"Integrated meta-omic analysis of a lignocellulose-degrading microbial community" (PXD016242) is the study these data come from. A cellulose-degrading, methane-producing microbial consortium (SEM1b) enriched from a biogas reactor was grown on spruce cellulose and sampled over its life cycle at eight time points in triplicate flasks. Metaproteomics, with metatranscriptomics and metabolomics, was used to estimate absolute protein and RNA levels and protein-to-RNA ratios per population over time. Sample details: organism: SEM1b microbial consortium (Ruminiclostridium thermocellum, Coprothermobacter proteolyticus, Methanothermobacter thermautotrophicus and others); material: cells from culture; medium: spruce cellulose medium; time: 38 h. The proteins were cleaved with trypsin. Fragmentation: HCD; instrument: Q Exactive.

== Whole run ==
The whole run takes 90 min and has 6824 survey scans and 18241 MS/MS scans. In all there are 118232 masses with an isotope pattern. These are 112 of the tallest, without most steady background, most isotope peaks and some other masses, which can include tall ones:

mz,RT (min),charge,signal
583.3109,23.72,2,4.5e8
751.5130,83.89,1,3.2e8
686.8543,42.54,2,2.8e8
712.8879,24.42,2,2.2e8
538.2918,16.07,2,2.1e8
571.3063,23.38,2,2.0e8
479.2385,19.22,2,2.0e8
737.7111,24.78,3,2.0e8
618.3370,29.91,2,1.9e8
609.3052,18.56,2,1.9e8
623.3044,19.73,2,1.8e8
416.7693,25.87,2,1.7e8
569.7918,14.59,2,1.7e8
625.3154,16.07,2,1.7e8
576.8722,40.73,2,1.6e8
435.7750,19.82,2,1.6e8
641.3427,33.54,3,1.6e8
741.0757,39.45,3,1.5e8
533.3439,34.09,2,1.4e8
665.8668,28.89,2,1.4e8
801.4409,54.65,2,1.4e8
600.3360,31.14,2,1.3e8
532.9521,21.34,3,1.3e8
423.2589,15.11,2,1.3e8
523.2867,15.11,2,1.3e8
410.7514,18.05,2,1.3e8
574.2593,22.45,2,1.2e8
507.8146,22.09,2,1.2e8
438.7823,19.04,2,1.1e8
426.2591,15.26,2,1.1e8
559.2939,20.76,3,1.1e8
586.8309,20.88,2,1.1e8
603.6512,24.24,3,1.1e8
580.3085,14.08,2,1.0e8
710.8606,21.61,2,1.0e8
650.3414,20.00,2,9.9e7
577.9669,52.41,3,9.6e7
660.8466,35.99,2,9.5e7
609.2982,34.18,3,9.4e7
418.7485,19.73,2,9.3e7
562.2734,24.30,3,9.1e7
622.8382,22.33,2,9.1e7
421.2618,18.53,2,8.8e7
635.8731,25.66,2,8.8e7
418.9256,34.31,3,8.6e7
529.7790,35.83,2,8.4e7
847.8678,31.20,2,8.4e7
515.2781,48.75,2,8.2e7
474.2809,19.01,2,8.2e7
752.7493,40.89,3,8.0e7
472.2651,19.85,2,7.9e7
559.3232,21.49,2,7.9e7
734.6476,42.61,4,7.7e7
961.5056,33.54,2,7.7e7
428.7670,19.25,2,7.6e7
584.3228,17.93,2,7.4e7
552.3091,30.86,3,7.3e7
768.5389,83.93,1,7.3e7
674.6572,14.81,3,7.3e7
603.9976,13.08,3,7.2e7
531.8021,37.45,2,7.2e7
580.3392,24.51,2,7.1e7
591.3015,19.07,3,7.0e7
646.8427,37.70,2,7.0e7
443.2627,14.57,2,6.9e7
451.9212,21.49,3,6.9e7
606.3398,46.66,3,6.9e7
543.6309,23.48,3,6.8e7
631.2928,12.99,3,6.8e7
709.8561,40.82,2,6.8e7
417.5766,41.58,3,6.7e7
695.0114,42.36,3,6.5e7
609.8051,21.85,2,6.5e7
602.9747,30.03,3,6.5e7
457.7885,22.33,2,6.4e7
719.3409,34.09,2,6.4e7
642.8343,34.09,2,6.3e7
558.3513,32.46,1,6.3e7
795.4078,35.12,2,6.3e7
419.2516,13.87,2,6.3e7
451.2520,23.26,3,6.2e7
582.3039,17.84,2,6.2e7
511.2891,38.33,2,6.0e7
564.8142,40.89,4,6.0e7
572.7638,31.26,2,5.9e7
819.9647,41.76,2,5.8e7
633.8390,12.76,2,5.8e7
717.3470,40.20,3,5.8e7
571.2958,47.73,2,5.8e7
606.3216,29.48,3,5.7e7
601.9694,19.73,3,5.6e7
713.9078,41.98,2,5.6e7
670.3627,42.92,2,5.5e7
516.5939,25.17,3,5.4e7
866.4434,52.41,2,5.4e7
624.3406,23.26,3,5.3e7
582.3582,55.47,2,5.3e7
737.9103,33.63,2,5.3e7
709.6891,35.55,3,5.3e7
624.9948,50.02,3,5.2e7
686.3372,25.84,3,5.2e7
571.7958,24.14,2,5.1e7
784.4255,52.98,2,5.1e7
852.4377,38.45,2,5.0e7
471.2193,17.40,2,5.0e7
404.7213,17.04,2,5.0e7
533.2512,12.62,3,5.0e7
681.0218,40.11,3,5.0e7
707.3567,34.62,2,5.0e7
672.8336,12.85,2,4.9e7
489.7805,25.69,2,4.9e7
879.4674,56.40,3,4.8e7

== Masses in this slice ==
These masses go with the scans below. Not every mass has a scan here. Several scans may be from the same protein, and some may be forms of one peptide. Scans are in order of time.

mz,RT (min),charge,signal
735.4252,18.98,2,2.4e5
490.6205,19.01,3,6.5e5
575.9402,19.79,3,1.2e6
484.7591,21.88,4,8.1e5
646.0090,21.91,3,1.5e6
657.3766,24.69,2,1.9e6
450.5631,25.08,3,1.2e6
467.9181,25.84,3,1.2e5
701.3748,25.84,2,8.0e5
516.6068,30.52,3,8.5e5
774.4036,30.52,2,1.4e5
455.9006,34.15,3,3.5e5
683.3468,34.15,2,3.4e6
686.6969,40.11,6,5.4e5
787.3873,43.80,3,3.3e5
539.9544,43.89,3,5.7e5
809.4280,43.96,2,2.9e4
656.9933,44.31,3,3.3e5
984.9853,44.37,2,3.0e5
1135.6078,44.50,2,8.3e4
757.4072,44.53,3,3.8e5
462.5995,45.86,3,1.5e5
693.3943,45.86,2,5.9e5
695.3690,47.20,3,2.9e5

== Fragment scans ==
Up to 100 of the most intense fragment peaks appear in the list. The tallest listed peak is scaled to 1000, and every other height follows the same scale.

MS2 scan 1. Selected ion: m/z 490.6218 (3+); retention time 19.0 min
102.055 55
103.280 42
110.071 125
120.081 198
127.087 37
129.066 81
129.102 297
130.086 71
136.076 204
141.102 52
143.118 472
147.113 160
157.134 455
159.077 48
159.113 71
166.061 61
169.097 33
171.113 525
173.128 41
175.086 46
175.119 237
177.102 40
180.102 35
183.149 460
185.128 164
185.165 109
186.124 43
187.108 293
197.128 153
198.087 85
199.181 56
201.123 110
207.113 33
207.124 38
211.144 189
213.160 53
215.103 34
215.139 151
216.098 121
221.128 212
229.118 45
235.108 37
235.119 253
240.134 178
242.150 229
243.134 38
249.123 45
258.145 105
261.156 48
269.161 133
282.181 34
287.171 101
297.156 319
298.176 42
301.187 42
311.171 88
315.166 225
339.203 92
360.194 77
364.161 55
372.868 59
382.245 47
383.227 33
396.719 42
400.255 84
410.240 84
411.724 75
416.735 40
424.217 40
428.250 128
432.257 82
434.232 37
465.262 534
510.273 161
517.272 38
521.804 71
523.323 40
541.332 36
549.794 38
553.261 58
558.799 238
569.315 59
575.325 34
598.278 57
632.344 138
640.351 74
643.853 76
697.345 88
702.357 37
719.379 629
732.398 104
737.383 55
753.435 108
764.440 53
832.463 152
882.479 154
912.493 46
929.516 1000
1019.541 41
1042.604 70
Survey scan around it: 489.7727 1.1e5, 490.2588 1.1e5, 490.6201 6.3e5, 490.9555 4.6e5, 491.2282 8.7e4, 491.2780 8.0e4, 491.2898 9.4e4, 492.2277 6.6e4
Proposed peptides:
1. IGASVIPISGGNTKR, firm
Protein: Phenylacetate-coenzyme A ligase (Cthe_0615, A3DD21, Acetivibrio thermocellus)
Ions assigned:
929.516 → y(9)
719.379 → y(7)
465.262 → y(9)++
171.113 → b(2)
143.118 → a(2)
175.119 → y(1)
242.150 → b(3)
315.166 → int(GASV)
240.134 → int(ASV-H2O)
832.463 → y(8)
632.344 → y(6)
428.250 → b(5)
216.098 → int(GAS)
258.145 → int(ASV)
311.171 → b(4)-H2O
198.087 → int(GAS-H2O)
410.240 → b(5)-H2O
400.255 → a(5)
360.194 → y(7)++
521.804 → y(10)++
1042.604 → y(10)
912.493 → y(9)-NH3
298.176 → int(PIS)
523.323 → b(6)-H2O
416.735 → y(8)++
702.357 → y(7)-NH3
541.332 → b(6)
575.325 → y(5)

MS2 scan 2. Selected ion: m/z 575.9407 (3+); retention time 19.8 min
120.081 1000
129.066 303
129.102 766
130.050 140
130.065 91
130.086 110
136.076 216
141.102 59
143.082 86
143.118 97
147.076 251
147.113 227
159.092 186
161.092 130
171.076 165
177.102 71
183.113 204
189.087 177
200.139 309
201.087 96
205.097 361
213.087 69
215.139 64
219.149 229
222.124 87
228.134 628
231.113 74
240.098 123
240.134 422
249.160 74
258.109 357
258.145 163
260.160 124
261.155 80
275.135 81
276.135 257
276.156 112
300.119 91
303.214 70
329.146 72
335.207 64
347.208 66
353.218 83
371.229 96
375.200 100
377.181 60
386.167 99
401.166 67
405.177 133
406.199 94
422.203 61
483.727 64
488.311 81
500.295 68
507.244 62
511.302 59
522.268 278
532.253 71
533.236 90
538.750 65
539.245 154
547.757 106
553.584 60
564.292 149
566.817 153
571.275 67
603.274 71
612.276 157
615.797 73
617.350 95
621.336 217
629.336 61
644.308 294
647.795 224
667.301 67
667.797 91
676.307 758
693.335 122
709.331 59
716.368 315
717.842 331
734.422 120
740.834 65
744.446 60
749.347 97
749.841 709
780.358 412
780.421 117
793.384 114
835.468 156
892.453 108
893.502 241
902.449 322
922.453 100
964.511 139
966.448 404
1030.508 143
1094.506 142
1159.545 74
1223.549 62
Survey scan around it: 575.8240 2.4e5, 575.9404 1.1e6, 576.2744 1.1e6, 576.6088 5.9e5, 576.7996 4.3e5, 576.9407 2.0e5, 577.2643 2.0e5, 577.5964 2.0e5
Proposed peptides:
1. AGVFGAEQWSENM(ox)RK, firm
Protein: Phenylacetate-coenzyme A ligase (Cthe_0615, A3DD21, Acetivibrio thermocellus)
Ions assigned:
120.081 → immonium F
129.102 → y(1)-H2O
676.307 → y(11)++
749.841 → y(12)++
228.134 → b(3)
966.448 → y(7)
258.109 → int(GAE)
717.842 → y(12)-CH4SO++
902.449 → y(7)-CH4SO
716.368 → y(6)-CH4SO
200.139 → a(3)
129.066 → b(2)
644.308 → y(11)-CH4SO++
276.135 → int(FGA)
147.113 → y(1)
647.795 → y(10)++
159.092 → immonium W
612.276 → y(9)++
539.245 → y(8)-NH3++
564.292 → y(4)
1030.508 → y(8)-CH4SO
1094.506 → y(8)
405.177 → int(FGAE)
240.098 → int(GAE-H2O)
693.335 → y(5)
130.086 → y(1)-NH3
547.757 → y(8)++
375.200 → b(4)
386.167 → int(GAEQ)
667.797 → y(11)-NH3++
1159.545 → y(9)-CH4SO
615.797 → y(10)-CH4SO++
329.146 → int(AEQ)
603.274 → y(9)-H2O++
303.214 → y(2)
500.295 → y(4)-CH4SO
667.301 → y(11)-H2O++
347.208 → a(4)
740.834 → y(12)-H2O++
538.750 → y(8)-H2O++
483.727 → y(7)++
1223.549 → y(9)
629.336 → y(5)-CH4SO

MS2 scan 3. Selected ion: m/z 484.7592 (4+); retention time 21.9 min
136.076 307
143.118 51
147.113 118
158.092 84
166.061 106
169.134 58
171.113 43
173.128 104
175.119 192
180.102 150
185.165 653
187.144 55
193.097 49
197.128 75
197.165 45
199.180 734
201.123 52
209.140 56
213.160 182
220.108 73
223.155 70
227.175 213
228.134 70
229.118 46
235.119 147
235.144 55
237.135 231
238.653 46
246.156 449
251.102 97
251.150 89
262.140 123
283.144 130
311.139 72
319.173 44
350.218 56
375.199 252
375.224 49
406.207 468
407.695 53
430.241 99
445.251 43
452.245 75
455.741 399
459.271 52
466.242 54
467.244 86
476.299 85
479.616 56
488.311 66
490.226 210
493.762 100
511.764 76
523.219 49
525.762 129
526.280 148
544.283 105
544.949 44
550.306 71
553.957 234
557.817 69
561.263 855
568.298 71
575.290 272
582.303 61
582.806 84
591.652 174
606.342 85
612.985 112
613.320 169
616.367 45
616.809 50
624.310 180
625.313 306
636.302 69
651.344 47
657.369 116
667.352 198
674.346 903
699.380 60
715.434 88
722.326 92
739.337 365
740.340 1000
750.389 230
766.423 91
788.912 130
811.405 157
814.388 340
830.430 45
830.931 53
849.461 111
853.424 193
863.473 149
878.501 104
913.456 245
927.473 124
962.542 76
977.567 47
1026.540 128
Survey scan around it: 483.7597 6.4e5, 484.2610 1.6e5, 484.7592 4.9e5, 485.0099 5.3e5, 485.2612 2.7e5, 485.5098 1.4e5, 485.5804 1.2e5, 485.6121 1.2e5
Proposed peptides:
1. VLM(ox)GIRPQDVHLADEAR, firm
Protein: Sugar-binding transport ATP-binding protein (COPRO5265_0369, B5Y7I8, Coprothermobacter proteolyticus)
Ions assigned:
674.346 → y(6)
561.263 → y(5)
185.165 → a(2)
406.207 → y(7)++
246.156 → y(2)
455.741 → y(8)++
575.290 → y(15)+++
375.199 → y(3)
490.226 → y(4)
853.424 → y(15)-H2O++
175.119 → y(1)
213.160 → b(2)
613.320 → y(16)+++ isotope
811.405 → y(7)
526.280 → y(14)+++
788.912 → y(14)++
1026.540 → b(9)
612.985 → y(16)+++
766.423 → b(7)-NH3
158.092 → y(1)-NH3
962.542 → b(9)-CH4SO
350.218 → int(VHL)
616.809 → y(11)-H2O++
Probably co-isolated: LLDGTFSGR/2 at m/z 483.26, with b(2) 227.175, y(3) 319.173, y(4) 466.242, y(6) 624.310, y(7) 739.337

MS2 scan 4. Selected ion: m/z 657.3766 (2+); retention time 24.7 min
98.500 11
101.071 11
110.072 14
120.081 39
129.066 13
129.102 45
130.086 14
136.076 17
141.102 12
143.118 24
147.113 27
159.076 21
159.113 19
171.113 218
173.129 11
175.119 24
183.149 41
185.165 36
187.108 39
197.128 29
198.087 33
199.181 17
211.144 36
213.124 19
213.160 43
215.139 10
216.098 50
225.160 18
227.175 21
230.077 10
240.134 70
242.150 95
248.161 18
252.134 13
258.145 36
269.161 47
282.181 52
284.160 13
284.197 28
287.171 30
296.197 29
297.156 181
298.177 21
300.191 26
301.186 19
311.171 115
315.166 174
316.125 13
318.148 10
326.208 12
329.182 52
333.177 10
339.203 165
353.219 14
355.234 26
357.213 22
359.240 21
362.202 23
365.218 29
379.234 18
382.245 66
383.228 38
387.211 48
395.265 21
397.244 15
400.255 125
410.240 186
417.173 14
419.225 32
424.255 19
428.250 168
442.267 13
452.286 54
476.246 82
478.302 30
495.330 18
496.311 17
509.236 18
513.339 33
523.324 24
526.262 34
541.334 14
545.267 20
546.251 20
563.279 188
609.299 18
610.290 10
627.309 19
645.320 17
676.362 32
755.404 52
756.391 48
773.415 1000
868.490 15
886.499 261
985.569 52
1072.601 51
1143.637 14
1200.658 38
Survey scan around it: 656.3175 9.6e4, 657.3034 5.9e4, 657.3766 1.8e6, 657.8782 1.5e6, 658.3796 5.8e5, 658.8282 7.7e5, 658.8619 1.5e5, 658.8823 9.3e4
Against scan 1, the neutral mass is about 156.10 Da lighter. Shared peaks include that scan's b(2), b(3), b(5) and b(6). Shifted by that mass: that scan's y(5) to 419.225 (y(4) here), y(6) to 476.246 (y(5) here), y(7) to 563.279 (y(6) here), y(8) to 676.362 (y(7) here), y(9) to 773.415 (y(8) here).
Proposed peptides:
1. IGASVIPISGGNTK, firm
Protein: Phenylacetate-coenzyme A ligase (Cthe_0615, A3DD21, Acetivibrio thermocellus)
Ions assigned:
773.415 → y(8)
886.499 → y(9)
171.113 → b(2)
563.279 → y(6)
410.240 → b(5)-H2O
315.166 → int(GASV)
428.250 → b(5)
400.255 → a(5)
311.171 → b(4)-H2O
242.150 → b(3)
476.246 → y(5)
240.134 → int(ASV-H2O)
329.182 → b(4)
282.181 → int(SVI-H2O)
755.404 → y(8)-H2O
985.569 → y(10)
1072.601 → y(11)
216.098 → int(NT)
387.211 → y(8)++
756.391 → y(8)-NH3
129.102 → y(1)-H2O
213.160 → int(VI)
183.149 → int(IP-CO)
187.108 → int(SV)
1200.658 → y(13)
258.145 → int(ASV)
185.165 → int(VI-CO)
211.144 → int(IP)
526.262 → int(PISGGN)
513.339 → a(6)
198.087 → int(NT-H2O)
419.225 → y(4)
676.362 → y(7)
147.113 → y(1)
300.191 → int(SVI)
523.324 → b(6)-H2O
143.118 → a(2)
362.202 → y(3)
298.177 → int(PIS)
159.076 → int(AS)
545.267 → y(6)-H2O
546.251 → y(6)-NH3
159.113 → int(SV-CO)
301.186 → a(4)
248.161 → y(2)
397.244 → int(SVIP)
868.490 → y(9)-H2O
1143.637 → y(12)
541.334 → b(6)
130.086 → y(1)-NH3
129.066 → int(GA)
316.125 → int(SGGN)
101.071 → int(GA-CO)

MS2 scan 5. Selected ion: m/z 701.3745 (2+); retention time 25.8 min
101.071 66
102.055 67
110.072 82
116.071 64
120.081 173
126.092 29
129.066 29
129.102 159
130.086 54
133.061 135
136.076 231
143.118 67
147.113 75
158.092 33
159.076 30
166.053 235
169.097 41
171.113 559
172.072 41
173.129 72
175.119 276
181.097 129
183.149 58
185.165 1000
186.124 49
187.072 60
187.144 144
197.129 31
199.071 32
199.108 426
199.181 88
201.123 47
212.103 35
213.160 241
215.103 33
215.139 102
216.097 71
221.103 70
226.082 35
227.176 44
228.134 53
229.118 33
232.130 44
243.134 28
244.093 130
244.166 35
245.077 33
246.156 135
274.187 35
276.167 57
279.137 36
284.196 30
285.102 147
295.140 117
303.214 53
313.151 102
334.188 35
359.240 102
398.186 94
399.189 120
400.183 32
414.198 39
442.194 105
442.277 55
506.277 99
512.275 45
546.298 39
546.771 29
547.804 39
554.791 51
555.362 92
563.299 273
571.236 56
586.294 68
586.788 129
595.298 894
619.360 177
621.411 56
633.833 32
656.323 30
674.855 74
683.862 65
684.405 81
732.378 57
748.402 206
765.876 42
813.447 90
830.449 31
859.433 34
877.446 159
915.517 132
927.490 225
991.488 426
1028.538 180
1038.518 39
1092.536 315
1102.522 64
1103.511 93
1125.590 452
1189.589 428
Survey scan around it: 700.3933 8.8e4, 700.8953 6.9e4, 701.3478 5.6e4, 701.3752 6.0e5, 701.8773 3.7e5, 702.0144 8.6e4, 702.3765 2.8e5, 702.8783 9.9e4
Proposed peptides:
1. VIPTNEELM(ox)IAR, firm
Protein: Acetate kinase (ackA, A0A1H2YPK8, Tepidimicrobium xylanilyticum)
Ions assigned:
185.165 → a(2)
595.298 → y(10)++
1125.590 → y(10)-CH4SO
1189.589 → y(10)
991.488 → y(8)
1092.536 → y(9)
175.119 → y(1)
563.299 → y(10)-CH4SO++
213.160 → b(2)
927.490 → y(8)-CH4SO
748.402 → y(6)
1028.538 → y(9)-CH4SO
619.360 → y(5)
877.446 → y(7)
246.156 → y(2)
586.788 → y(10)-NH3++
295.140 → int(PTN-H2O)
442.194 → int(PTNE)
359.240 → y(3)
313.151 → int(PTN)
506.277 → y(4)
555.362 → y(5)-CH4SO
813.447 → y(7)-CH4SO
684.405 → y(6)-CH4SO
586.294 → y(10)-H2O++
102.055 → immonium E
571.236 → int(PTNEE)
442.277 → y(4)-CH4SO
859.433 → y(7)-H2O
158.092 → y(1)-NH3
546.771 → y(9)++

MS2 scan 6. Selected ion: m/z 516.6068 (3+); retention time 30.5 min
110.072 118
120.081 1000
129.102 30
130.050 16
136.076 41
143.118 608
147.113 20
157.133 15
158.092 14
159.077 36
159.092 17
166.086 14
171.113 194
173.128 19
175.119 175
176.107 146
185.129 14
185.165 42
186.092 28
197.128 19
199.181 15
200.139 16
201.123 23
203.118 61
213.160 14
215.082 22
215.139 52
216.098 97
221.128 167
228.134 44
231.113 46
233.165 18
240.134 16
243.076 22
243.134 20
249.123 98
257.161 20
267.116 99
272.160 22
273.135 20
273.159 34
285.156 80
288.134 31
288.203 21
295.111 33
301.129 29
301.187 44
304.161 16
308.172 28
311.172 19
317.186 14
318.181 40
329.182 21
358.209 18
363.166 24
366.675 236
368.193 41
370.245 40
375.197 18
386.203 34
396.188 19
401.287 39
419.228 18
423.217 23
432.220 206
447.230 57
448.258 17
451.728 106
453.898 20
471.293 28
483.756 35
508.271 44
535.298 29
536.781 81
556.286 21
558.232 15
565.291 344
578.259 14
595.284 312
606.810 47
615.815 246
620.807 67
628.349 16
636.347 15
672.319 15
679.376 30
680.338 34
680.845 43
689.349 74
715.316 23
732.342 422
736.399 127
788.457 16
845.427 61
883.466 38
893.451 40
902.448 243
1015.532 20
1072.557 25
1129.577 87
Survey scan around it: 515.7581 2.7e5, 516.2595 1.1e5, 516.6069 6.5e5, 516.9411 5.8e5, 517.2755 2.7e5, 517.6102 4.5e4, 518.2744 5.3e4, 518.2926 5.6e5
Proposed peptides:
1. GLFTGGLGIHYGAER, firm
Protein: Phenylacetate-coenzyme A ligase (Cthe_0615, A3DD21, Acetivibrio thermocellus)
Ions assigned:
120.081 → immonium F
143.118 → a(2)
732.342 → y(6)
565.291 → y(11)++
595.284 → y(5)
615.815 → y(12)++
902.448 → y(8)
366.675 → y(6)++
432.220 → y(4)
171.113 → b(2)
175.119 → y(1)
221.128 → int(FT-CO)
110.072 → immonium H
451.728 → y(8)++
249.123 → int(FT)
216.098 → int(TGG)
1129.577 → y(11)
536.781 → y(10)++
285.156 → int(GGLG)
689.349 → y(13)++
845.427 → y(7)
606.810 → y(12)-H2O++
231.113 → int(FT-H2O)
508.271 → y(9)++
228.134 → int(GGL)
680.845 → y(13)-H2O++ isotope
136.076 → immonium Y
318.181 → b(3)
159.077 → int(TG)
680.338 → y(13)-H2O++
301.129 → int(HY)
308.172 → int(GIH)
1072.557 → y(10)
363.166 → int(FTGG)
423.217 → y(7)++
715.316 → y(6)-NH3
556.286 → y(11)-H2O++
329.182 → int(TGGL)
1015.532 → y(9)
273.135 → int(HY-CO)
375.197 → y(3)
419.228 → b(4)
304.161 → y(2)
628.349 → b(7)-H2O
158.092 → y(1)-NH3
578.259 → y(5)-NH3

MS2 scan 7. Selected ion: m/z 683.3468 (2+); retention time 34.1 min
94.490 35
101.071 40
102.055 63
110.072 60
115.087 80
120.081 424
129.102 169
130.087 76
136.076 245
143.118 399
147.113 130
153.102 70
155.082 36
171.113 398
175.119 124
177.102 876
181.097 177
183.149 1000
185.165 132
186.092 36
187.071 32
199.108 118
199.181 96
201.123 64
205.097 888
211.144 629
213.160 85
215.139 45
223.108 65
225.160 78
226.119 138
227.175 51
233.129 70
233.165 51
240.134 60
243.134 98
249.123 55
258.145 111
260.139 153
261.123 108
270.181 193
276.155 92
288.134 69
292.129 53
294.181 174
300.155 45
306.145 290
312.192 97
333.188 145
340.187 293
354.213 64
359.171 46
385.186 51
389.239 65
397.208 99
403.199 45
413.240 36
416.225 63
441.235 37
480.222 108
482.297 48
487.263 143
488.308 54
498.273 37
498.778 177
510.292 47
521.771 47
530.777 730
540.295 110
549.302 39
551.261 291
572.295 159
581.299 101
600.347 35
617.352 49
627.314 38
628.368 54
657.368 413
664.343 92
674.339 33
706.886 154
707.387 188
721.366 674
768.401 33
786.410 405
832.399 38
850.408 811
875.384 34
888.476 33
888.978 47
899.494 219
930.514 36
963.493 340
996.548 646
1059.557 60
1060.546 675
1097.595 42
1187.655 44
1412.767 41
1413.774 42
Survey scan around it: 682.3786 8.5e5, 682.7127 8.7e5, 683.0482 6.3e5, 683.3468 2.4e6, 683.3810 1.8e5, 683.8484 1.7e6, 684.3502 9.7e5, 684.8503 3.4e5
Proposed peptides:
1. GFTPLEGLAM(ox)GTR, firm
Protein: Acetate kinase (ackA, A0A1H2YPK8, Tepidimicrobium xylanilyticum)
Ions assigned:
183.149 → int(PL-CO)
205.097 → b(2)
177.102 → a(2)
850.408 → y(8)
530.777 → y(10)++
1060.546 → y(10)
721.366 → y(7)
996.548 → y(10)-CH4SO
211.144 → int(PL)
120.081 → immonium F
657.368 → y(7)-CH4SO
786.410 → y(8)-CH4SO
143.118 → int(GL-CO)
171.113 → int(GL)
963.493 → y(9)
340.187 → int(PLE)
551.261 → y(5)
306.145 → b(3)
899.494 → y(9)-CH4SO
498.778 → y(10)-CH4SO++
181.097 → int(TP-H2O)
294.181 → int(TPL-H2O)
572.295 → y(11)-H2O++
333.188 → y(3)
487.263 → y(5)-CH4SO
175.119 → y(1)
199.108 → int(TP)
480.222 → y(4)
581.299 → y(11)++
397.208 → int(PLEG)
243.134 → int(LE)
312.192 → int(TPL)
664.343 → y(6)
288.134 → b(3)-H2O
102.055 → immonium E
416.225 → y(4)-CH4SO
249.123 → int(FT)
385.186 → b(4)-H2O
510.292 → int(PLEGL)
521.771 → y(10)-H2O++
215.139 → int(LE-CO)
403.199 → b(4)
300.155 → int(LEG)
1097.595 → y(11)-CH4SO
549.302 → y(11)-CH4SO++
627.314 → b(6)-H2O
832.399 → y(8)-H2O
441.235 → int(TPLE)
498.273 → b(5)-H2O
413.240 → int(LEGL)
600.347 → y(6)-CH4SO
674.339 → p-H2O++
187.071 → int(EG)

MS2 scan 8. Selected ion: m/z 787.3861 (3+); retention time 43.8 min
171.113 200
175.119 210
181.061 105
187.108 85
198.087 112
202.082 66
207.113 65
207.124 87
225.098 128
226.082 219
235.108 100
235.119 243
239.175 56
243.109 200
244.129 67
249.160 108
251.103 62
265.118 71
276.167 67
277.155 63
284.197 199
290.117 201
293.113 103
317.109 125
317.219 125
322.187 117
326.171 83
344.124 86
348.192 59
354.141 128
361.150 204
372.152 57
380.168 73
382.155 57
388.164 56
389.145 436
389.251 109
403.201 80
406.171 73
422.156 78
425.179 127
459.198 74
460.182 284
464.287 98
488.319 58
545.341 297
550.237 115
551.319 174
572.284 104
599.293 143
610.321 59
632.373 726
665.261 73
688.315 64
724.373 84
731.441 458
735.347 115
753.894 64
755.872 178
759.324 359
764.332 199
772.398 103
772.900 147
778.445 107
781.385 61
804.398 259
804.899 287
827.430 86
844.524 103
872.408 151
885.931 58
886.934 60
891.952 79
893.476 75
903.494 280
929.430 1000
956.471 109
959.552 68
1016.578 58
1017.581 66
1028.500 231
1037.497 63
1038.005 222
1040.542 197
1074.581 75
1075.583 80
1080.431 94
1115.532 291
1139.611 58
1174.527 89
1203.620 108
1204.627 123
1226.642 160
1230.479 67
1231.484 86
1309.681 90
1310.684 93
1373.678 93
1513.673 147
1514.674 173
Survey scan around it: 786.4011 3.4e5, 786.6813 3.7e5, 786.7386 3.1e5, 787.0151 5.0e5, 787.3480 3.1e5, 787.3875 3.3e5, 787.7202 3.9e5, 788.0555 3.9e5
Proposed peptides:
1. QNYALYPHM(ox)SVFDNISFGLK, firm
Protein: Sugar-binding transport ATP-binding protein (COPRO5265_0369, B5Y7I8, Coprothermobacter proteolyticus)
Ions assigned:
389.145 → b(3)-NH3
804.899 → y(14)++ isotope
460.182 → b(4)-NH3
804.398 → y(14)++
226.082 → b(2)-NH3
243.109 → b(2)
1040.542 → y(9)
755.872 → y(13)++
551.319 → y(5)
1226.642 → y(11)
772.900 → y(14)-CH4SO++ isotope
225.098 → b(2)-H2O
317.219 → y(3)
735.347 → b(6)-H2O
778.445 → y(7)
572.284 → b(5)-H2O
772.398 → y(14)-CH4SO++
464.287 → y(4)
1310.684 → y(12)-CH4SO isotope
1373.678 → y(12)
1309.681 → y(12)-CH4SO
893.476 → y(8)
459.198 → b(4)-H2O
406.171 → b(3)
276.167 → y(5)++
781.385 → p-H2O+++
348.192 → int(YAL)
1139.611 → y(10)
885.931 → y(15)++
382.155 → int(PHM(ox))
388.164 → b(3)-H2O

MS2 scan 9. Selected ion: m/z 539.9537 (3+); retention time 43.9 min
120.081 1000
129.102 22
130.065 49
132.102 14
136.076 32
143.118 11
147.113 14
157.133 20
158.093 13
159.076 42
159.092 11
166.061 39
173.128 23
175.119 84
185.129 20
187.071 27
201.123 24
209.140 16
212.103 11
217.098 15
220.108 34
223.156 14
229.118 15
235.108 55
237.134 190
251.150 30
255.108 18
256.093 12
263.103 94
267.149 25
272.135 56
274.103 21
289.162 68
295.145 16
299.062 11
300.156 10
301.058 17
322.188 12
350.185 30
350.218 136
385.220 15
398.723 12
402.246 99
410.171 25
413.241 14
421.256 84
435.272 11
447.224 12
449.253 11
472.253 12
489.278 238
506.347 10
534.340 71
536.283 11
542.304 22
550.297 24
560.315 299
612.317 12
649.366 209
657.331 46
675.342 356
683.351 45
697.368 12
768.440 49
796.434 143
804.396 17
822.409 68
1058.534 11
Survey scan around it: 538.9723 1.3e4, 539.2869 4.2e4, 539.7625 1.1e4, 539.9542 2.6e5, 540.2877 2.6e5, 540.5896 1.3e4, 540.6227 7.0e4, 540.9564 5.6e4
Proposed peptides:
1. VHIALDFFDASINR, firm
Protein: L-rhamnose isomerase (rhaA, L7VQ35, Thermoclostridium stercorarium)
Ions assigned:
120.081 → immonium F
675.342 → y(6)
560.315 → y(5)
489.278 → y(4)
649.366 → b(6)
237.134 → b(2)
796.434 → b(7)
350.218 → b(3)
402.246 → y(3)
263.103 → int(DF)
421.256 → b(4)
175.119 → y(1)
534.340 → b(5)
822.409 → y(7)
289.162 → y(2)
272.135 → y(2)-NH3
235.108 → int(DF-CO)
768.440 → a(7)
657.331 → y(6)-H2O
159.076 → int(AS)
251.150 → int(HI)
187.071 → int(DA)
267.149 → int(FF-CO)
410.171 → int(DFF)
201.123 → int(SI)
173.128 → int(SI-CO)
542.304 → y(5)-H2O
274.103 → int(DAS)
185.129 → int(IA)
157.133 → int(IA-CO)
804.396 → y(7)-H2O
209.140 → a(2)
295.145 → int(FF)
385.220 → y(3)-NH3
229.118 → int(LD)
223.156 → int(HI-CO)
413.241 → int(IALD)
158.093 → y(1)-NH3
447.224 → int(ALDF)
472.253 → b(8)++
322.188 → int(HIA)
398.723 → b(7)++
256.093 → int(DAS-H2O)
435.272 → int(HIAL)
1058.534 → b(9)
300.156 → int(ALD)
506.347 → a(5)

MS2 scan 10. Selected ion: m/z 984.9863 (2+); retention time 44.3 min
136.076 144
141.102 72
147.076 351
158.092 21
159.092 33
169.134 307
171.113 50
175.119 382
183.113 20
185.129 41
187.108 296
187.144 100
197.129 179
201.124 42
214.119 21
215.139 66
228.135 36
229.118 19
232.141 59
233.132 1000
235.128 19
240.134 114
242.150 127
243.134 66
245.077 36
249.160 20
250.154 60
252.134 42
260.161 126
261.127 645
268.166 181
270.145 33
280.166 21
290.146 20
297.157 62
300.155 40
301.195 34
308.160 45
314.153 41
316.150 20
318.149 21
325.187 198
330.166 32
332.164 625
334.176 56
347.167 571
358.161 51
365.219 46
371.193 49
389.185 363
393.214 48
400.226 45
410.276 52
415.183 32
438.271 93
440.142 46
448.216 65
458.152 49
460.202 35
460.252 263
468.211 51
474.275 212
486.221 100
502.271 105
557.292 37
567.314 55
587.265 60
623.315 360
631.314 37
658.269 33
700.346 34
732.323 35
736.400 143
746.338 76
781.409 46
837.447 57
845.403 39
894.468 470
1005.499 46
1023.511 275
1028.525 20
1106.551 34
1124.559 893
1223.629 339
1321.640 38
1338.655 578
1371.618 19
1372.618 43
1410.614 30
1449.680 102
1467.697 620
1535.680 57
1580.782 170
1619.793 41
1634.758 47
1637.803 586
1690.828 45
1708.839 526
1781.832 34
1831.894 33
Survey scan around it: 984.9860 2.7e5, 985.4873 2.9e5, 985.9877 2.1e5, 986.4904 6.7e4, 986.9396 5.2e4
Proposed peptides:
1. M(ox)IAGLEDVTEGTIYIGDR, firm
Protein: Sugar-binding transport ATP-binding protein (COPRO5265_0369, B5Y7I8, Coprothermobacter proteolyticus)
Ions assigned:
233.132 → a(2)
1124.559 → y(10)
261.127 → b(2)
332.164 → b(3)
1467.697 → y(13)
1637.803 → y(15)
1338.655 → y(12)
347.167 → y(3)
1708.839 → y(16)
894.468 → y(8)
175.119 → y(1)
389.185 → b(4)
623.315 → y(5)
1223.629 → y(11)
1023.511 → y(9)
460.252 → y(4)
474.275 → a(5)
325.187 → b(4)-CH4SO
268.166 → b(3)-CH4SO
197.129 → b(2)-CH4SO
1580.782 → y(14)
136.076 → immonium Y
736.400 → y(6)
242.150 → int(IAG)
502.271 → b(5)
1449.680 → y(13)-H2O
187.144 → int(TI-CO)
438.271 → b(5)-CH4SO
746.338 → b(7)
215.139 → int(TI)
243.134 → int(LE)
837.447 → y(7)
334.176 → int(YIG)
567.314 → b(6)-CH4SO
358.161 → int(LED)
171.113 → int(GL)
371.193 → int(AGLE)
1005.499 → y(9)-H2O
781.409 → b(8)-CH4SO
1690.828 → y(16)-H2O
201.124 → int(VT)
185.129 → int(IA)
314.153 → b(3)-H2O
1619.793 → y(15)-H2O
300.155 → int(GLE)
845.403 → b(8)
1321.640 → y(12)-NH3
631.314 → b(6)
245.077 → int(ED)
1106.551 → y(10)-H2O
330.166 → int(VTE)
415.183 → int(GLED)
158.092 → y(1)-NH3
316.150 → int(DVT)
290.146 → y(2)
183.113 → int(VT-H2O)

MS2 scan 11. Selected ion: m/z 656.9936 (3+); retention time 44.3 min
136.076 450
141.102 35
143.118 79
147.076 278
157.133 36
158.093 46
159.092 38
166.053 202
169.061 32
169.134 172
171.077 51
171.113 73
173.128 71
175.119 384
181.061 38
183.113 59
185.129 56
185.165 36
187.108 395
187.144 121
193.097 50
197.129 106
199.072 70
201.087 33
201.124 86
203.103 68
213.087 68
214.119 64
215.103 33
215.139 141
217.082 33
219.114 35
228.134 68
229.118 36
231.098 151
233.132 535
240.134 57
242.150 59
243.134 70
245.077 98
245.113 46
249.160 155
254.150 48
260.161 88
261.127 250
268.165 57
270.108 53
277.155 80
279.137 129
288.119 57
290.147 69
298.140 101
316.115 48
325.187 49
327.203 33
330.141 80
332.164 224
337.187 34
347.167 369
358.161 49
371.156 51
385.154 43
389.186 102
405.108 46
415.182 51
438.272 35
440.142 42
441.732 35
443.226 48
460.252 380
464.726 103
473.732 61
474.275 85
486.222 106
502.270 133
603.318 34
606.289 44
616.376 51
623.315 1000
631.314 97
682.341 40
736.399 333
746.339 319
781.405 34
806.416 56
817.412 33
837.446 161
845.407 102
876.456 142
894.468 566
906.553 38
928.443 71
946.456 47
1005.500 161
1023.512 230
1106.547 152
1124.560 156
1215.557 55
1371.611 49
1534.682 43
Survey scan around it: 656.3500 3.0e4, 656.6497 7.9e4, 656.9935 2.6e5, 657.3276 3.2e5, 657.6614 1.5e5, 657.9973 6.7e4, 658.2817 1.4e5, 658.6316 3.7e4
Same neutral mass as scan 10, in a different charge state and at about the same time. Shared peaks include scan 10's y(3), y(4), y(5), y(6), y(7), y(8), y(9) and y(10).
Proposed peptides:
1. M(ox)IAGLEDVTEGTIYIGDR, firm
Protein: Sugar-binding transport ATP-binding protein (COPRO5265_0369, B5Y7I8, Coprothermobacter proteolyticus)
Ions assigned:
623.315 → y(5)
894.468 → y(8)
233.132 → a(2)
136.076 → immonium Y
187.108 → int(DV-CO)
175.119 → y(1)
460.252 → y(4)
347.167 → y(3)
736.399 → y(6)
746.339 → b(7)
261.127 → b(2)
1023.512 → y(9)
332.164 → b(3)
837.446 → y(7)
1005.500 → y(9)-H2O
1124.560 → y(10)
249.160 → int(IY-CO)
1106.547 → y(10)-H2O
231.098 → int(TE)
876.456 → y(8)-H2O
215.139 → int(TI)
502.270 → b(5)
187.144 → int(TI-CO)
197.129 → b(2)-CH4SO
389.186 → b(4)
845.407 → b(8)
245.077 → int(ED)
631.314 → b(6)
201.124 → int(VT)
474.275 → a(5)
330.141 → y(3)-NH3
277.155 → int(IY)
143.118 → int(GL-CO)
171.113 → int(GL)
928.443 → b(9)-H2O
173.128 → int(VT-CO)
243.134 → int(LE)
290.147 → y(2)
203.103 → int(TE-CO)
213.087 → int(TE-H2O)
183.113 → int(VT-H2O)
242.150 → int(IAG)
268.165 → b(3)-CH4SO
288.119 → int(TEG)
185.129 → int(IA)
1215.557 → b(12)-H2O
270.108 → int(TEG-H2O)
415.182 → int(GLED)
325.187 → b(4)-CH4SO
358.161 → int(LED)
443.226 → y(4)-NH3
946.456 → b(9)
158.093 → y(1)-NH3
606.289 → y(5)-NH3
682.341 → b(7)-CH4SO
157.133 → int(IA-CO)
438.272 → b(5)-CH4SO
781.405 → b(8)-CH4SO
603.318 → y(11)-H2O++
215.103 → int(DV)
217.082 → int(ED-CO)
817.412 → a(8)

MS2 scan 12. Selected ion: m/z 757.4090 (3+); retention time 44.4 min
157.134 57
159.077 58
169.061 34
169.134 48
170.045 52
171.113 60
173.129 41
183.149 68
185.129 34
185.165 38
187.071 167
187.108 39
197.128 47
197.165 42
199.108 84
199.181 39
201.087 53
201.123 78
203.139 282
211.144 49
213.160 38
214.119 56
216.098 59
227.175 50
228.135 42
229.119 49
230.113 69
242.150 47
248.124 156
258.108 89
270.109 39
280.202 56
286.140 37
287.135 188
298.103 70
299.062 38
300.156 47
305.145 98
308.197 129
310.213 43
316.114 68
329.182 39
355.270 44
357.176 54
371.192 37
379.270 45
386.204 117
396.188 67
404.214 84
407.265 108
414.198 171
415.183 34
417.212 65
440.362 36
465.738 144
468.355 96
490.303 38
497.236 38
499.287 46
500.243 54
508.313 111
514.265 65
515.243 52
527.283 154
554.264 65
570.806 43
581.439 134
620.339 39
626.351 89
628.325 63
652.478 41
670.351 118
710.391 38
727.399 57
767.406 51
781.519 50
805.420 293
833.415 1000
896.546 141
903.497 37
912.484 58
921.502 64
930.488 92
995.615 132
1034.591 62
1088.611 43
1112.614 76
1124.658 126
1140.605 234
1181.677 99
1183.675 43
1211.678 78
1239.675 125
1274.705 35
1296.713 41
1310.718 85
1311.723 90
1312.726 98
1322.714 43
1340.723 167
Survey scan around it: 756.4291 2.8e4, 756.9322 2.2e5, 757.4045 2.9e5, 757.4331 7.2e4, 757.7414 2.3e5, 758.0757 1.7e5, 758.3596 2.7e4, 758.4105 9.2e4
Proposed peptides:
1. VREDLGYPPLVTPTSQIVGTQ, firm
Protein: Pyruvate carboxylase subunit B (pycB, L7VMY5, Thermoclostridium stercorarium)
Ions assigned:
833.415 → b(7)
805.420 → a(7)
1140.605 → b(10)
287.135 → y(3)-H2O
414.198 → int(PTSQ)
1340.723 → b(12)
248.124 → y(2)
527.283 → int(PTSQI)
465.738 → b(8)++
308.197 → int(PPL)
1239.675 → b(11)
670.351 → b(6)
386.204 → y(4)-H2O
508.313 → int(PPLVT)
407.265 → int(PPLV)
305.145 → y(3)
1312.726 → a(12)
930.488 → y(9)
626.351 → int(PTSQIV)
404.214 → y(4)
1211.678 → a(11)
1112.614 → a(10)
230.113 → y(2)-H2O
514.265 → b(9)++
417.212 → b(7)++
628.325 → y(6)-NH3
912.484 → y(9)-H2O
500.243 → b(4)
300.156 → int(TPT)
499.287 → y(5)-H2O
570.806 → b(10)++
1322.714 → b(12)-H2O
310.213 → int(PLV)
620.339 → b(11)++
329.182 → int(SQI)
710.391 → b(13)-H2O++
286.140 → int(DLG)
415.183 → int(EDLG)

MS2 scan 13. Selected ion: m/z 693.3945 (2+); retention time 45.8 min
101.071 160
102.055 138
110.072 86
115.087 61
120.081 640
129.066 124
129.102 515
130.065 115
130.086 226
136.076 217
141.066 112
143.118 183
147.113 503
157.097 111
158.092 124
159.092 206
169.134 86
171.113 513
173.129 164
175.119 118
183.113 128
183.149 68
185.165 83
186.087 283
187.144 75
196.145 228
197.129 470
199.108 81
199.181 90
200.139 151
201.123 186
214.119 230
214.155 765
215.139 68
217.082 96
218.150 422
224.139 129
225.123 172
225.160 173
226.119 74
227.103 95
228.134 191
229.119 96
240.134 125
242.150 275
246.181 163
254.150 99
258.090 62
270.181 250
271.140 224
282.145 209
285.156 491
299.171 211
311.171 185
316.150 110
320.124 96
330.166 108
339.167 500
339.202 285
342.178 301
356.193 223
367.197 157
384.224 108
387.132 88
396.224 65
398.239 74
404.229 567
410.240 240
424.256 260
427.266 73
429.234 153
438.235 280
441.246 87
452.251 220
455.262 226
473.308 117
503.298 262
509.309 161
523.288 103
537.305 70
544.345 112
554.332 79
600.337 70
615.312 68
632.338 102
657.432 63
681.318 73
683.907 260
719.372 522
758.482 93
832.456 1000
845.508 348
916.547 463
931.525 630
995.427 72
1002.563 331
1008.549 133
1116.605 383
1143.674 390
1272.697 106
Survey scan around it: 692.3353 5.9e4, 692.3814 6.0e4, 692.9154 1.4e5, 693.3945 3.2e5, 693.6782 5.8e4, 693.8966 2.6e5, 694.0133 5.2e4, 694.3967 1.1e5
Proposed peptides:
1. LGVNAVLSEVWAK, firm
Protein: Formate--tetrahydrofolate ligase (fhs1, K7SWE7, Tepidanaerobacter acetatoxydans)
Ions assigned:
832.456 → y(7)
931.525 → y(8)
404.229 → y(3)
719.372 → y(6)
129.102 → y(1)-H2O
171.113 → b(2)
147.113 → y(1)
285.156 → int(VNA)
218.150 → y(2)
1116.605 → y(10)
1002.563 → y(9)
342.178 → int(GVNA)
438.235 → b(5)-NH3
503.298 → y(4)
270.181 → b(3)
130.086 → y(1)-NH3
455.262 → b(5)
271.140 → int(GVN)
159.092 → immonium W
201.123 → y(2)-NH3
143.118 → a(2)
367.197 → b(4)-NH3
429.234 → int(VLSE)
200.139 → y(2)-H2O
102.055 → immonium E
316.150 → int(SEV)
384.224 → b(4)
330.166 → int(LSE)
1272.697 → y(12)
632.338 → y(5)
554.332 → b(6)
398.239 → int(NAVL)
427.266 → a(5)
537.305 → b(6)-NH3
615.312 → y(5)-NH3

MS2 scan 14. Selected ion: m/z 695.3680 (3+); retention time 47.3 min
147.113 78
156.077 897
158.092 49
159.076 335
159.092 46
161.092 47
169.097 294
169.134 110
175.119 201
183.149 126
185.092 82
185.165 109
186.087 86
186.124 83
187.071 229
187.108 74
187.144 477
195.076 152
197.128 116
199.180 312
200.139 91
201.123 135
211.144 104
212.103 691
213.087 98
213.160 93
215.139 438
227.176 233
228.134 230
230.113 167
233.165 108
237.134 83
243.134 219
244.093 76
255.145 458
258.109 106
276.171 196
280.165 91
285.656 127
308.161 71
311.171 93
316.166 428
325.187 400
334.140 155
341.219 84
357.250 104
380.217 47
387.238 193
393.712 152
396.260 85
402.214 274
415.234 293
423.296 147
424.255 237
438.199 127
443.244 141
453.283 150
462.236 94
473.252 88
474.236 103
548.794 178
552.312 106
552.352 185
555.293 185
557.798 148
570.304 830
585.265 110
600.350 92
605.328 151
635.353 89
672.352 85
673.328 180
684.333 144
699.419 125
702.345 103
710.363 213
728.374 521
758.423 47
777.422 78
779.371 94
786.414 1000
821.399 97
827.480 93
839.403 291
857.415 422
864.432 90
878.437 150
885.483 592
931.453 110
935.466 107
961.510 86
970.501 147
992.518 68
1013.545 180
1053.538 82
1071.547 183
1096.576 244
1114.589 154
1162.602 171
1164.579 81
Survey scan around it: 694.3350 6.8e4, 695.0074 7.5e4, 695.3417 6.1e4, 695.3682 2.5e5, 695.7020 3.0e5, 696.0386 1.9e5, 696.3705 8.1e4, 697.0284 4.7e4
Proposed peptides:
1. DAFKPNLVQTLEGTPAFVH, firm
Protein: Formate--tetrahydrofolate ligase (fhs1, K7SWE7, Tepidanaerobacter acetatoxydans)
Ions assigned:
786.414 → b(7)
156.077 → y(1)
570.304 → y(5)
212.103 → int(PN)
885.483 → b(8)
728.374 → y(7)
187.144 → int(TL-CO)
255.145 → y(2)
215.139 → int(TL)
316.166 → int(PAF)
857.415 → y(8)
325.187 → int(PNL)
159.076 → a(2)
169.097 → int(PA)
415.234 → int(PAFV)
839.403 → y(8)-H2O
402.214 → y(3)
1096.576 → b(10)-H2O
424.255 → int(PNLV)
228.134 → int(NL)
187.071 → b(2)
243.134 → int(LE)
710.363 → y(7)-H2O
276.171 → int(FK)
1071.547 → y(10)
673.328 → b(6)
1013.545 → b(9)
548.794 → b(10)-H2O++
230.113 → int(QT)
334.140 → b(3)
1114.589 → b(10)
393.712 → b(7)++
453.283 → int(KPNL)
557.798 → b(10)++
970.501 → y(9)
443.244 → b(8)++
285.656 → y(5)++
197.128 → int(TL-H2O)
185.165 → int(LV-CO)
552.312 → int(PNLVQ)
462.236 → b(4)
213.160 → int(LV)
200.139 → int(NL-CO)
473.252 → y(4)
341.219 → int(LVQ)
237.134 → y(2)-H2O
1053.538 → y(10)-H2O
758.423 → a(7)

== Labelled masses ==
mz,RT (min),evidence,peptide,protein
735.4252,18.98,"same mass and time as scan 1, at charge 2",IGASVIPISGGNTKR,Phenylacetate-coenzyme A ligase (A3DD21)
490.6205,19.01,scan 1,IGASVIPISGGNTKR,Phenylacetate-coenzyme A ligase (A3DD21)
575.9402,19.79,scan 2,AGVFGAEQWSENM(ox)RK,Phenylacetate-coenzyme A ligase (A3DD21)
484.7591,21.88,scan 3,VLM(ox)GIRPQDVHLADEAR,Sugar-binding transport ATP-binding protein (B5Y7I8)
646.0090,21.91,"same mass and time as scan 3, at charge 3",VLM(ox)GIRPQDVHLADEAR,Sugar-binding transport ATP-binding protein (B5Y7I8)
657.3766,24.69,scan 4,IGASVIPISGGNTK,Phenylacetate-coenzyme A ligase (A3DD21)
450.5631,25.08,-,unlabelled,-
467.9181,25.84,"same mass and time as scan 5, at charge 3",VIPTNEELM(ox)IAR,ackA
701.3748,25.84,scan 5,VIPTNEELM(ox)IAR,ackA
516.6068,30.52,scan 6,GLFTGGLGIHYGAER,Phenylacetate-coenzyme A ligase (A3DD21)
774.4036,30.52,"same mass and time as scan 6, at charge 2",GLFTGGLGIHYGAER,Phenylacetate-coenzyme A ligase (A3DD21)
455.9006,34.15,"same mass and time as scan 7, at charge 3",GFTPLEGLAM(ox)GTR,ackA
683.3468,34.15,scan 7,GFTPLEGLAM(ox)GTR,ackA
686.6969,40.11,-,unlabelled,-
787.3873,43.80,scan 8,QNYALYPHM(ox)SVFDNISFGLK,Sugar-binding transport ATP-binding protein (B5Y7I8)
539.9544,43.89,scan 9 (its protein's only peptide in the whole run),VHIALDFFDASINR,rhaA (rests on one peptide)
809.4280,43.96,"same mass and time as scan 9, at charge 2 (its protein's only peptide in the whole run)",VHIALDFFDASINR,rhaA (rests on one peptide)
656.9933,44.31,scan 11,M(ox)IAGLEDVTEGTIYIGDR,Sugar-binding transport ATP-binding protein (B5Y7I8)
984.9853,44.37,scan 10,M(ox)IAGLEDVTEGTIYIGDR,Sugar-binding transport ATP-binding protein (B5Y7I8)
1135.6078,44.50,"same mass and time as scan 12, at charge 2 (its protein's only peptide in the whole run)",VREDLGYPPLVTPTSQIVGTQ,pycB (rests on one peptide)
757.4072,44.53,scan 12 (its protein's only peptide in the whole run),VREDLGYPPLVTPTSQIVGTQ,pycB (rests on one peptide)
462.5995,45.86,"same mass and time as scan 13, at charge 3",LGVNAVLSEVWAK,fhs1
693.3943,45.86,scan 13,LGVNAVLSEVWAK,fhs1
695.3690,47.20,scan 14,DAFKPNLVQTLEGTPAFVH,fhs1

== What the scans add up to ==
- Scans 1, 2, 4 and 6: 4 peptides of Phenylacetate-coenzyme A ligase (Cthe_0615, A3DD21, Acetivibrio thermocellus). These scans cover residues 137-166 and 207-221 of its 433 residues.
- Scans 3, 8, 10 and 11: 3 peptides of Sugar-binding transport ATP-binding protein (COPRO5265_0369, B5Y7I8, Coprothermobacter proteolyticus). These scans cover residues 48-65, 82-101 and 280-296 of its 395 residues.
- Scans 5 and 7: 2 peptides of Acetate kinase (ackA, A0A1H2YPK8, Tepidimicrobium xylanilyticum). These scans cover residues 229-241 and 379-390 of its 398 residues.
- Scans 13 and 14: 2 peptides of Formate--tetrahydrofolate ligase (fhs1, K7SWE7, Tepidanaerobacter acetatoxydans). These scans cover residues 252-270 and 402-414 of its 559 residues.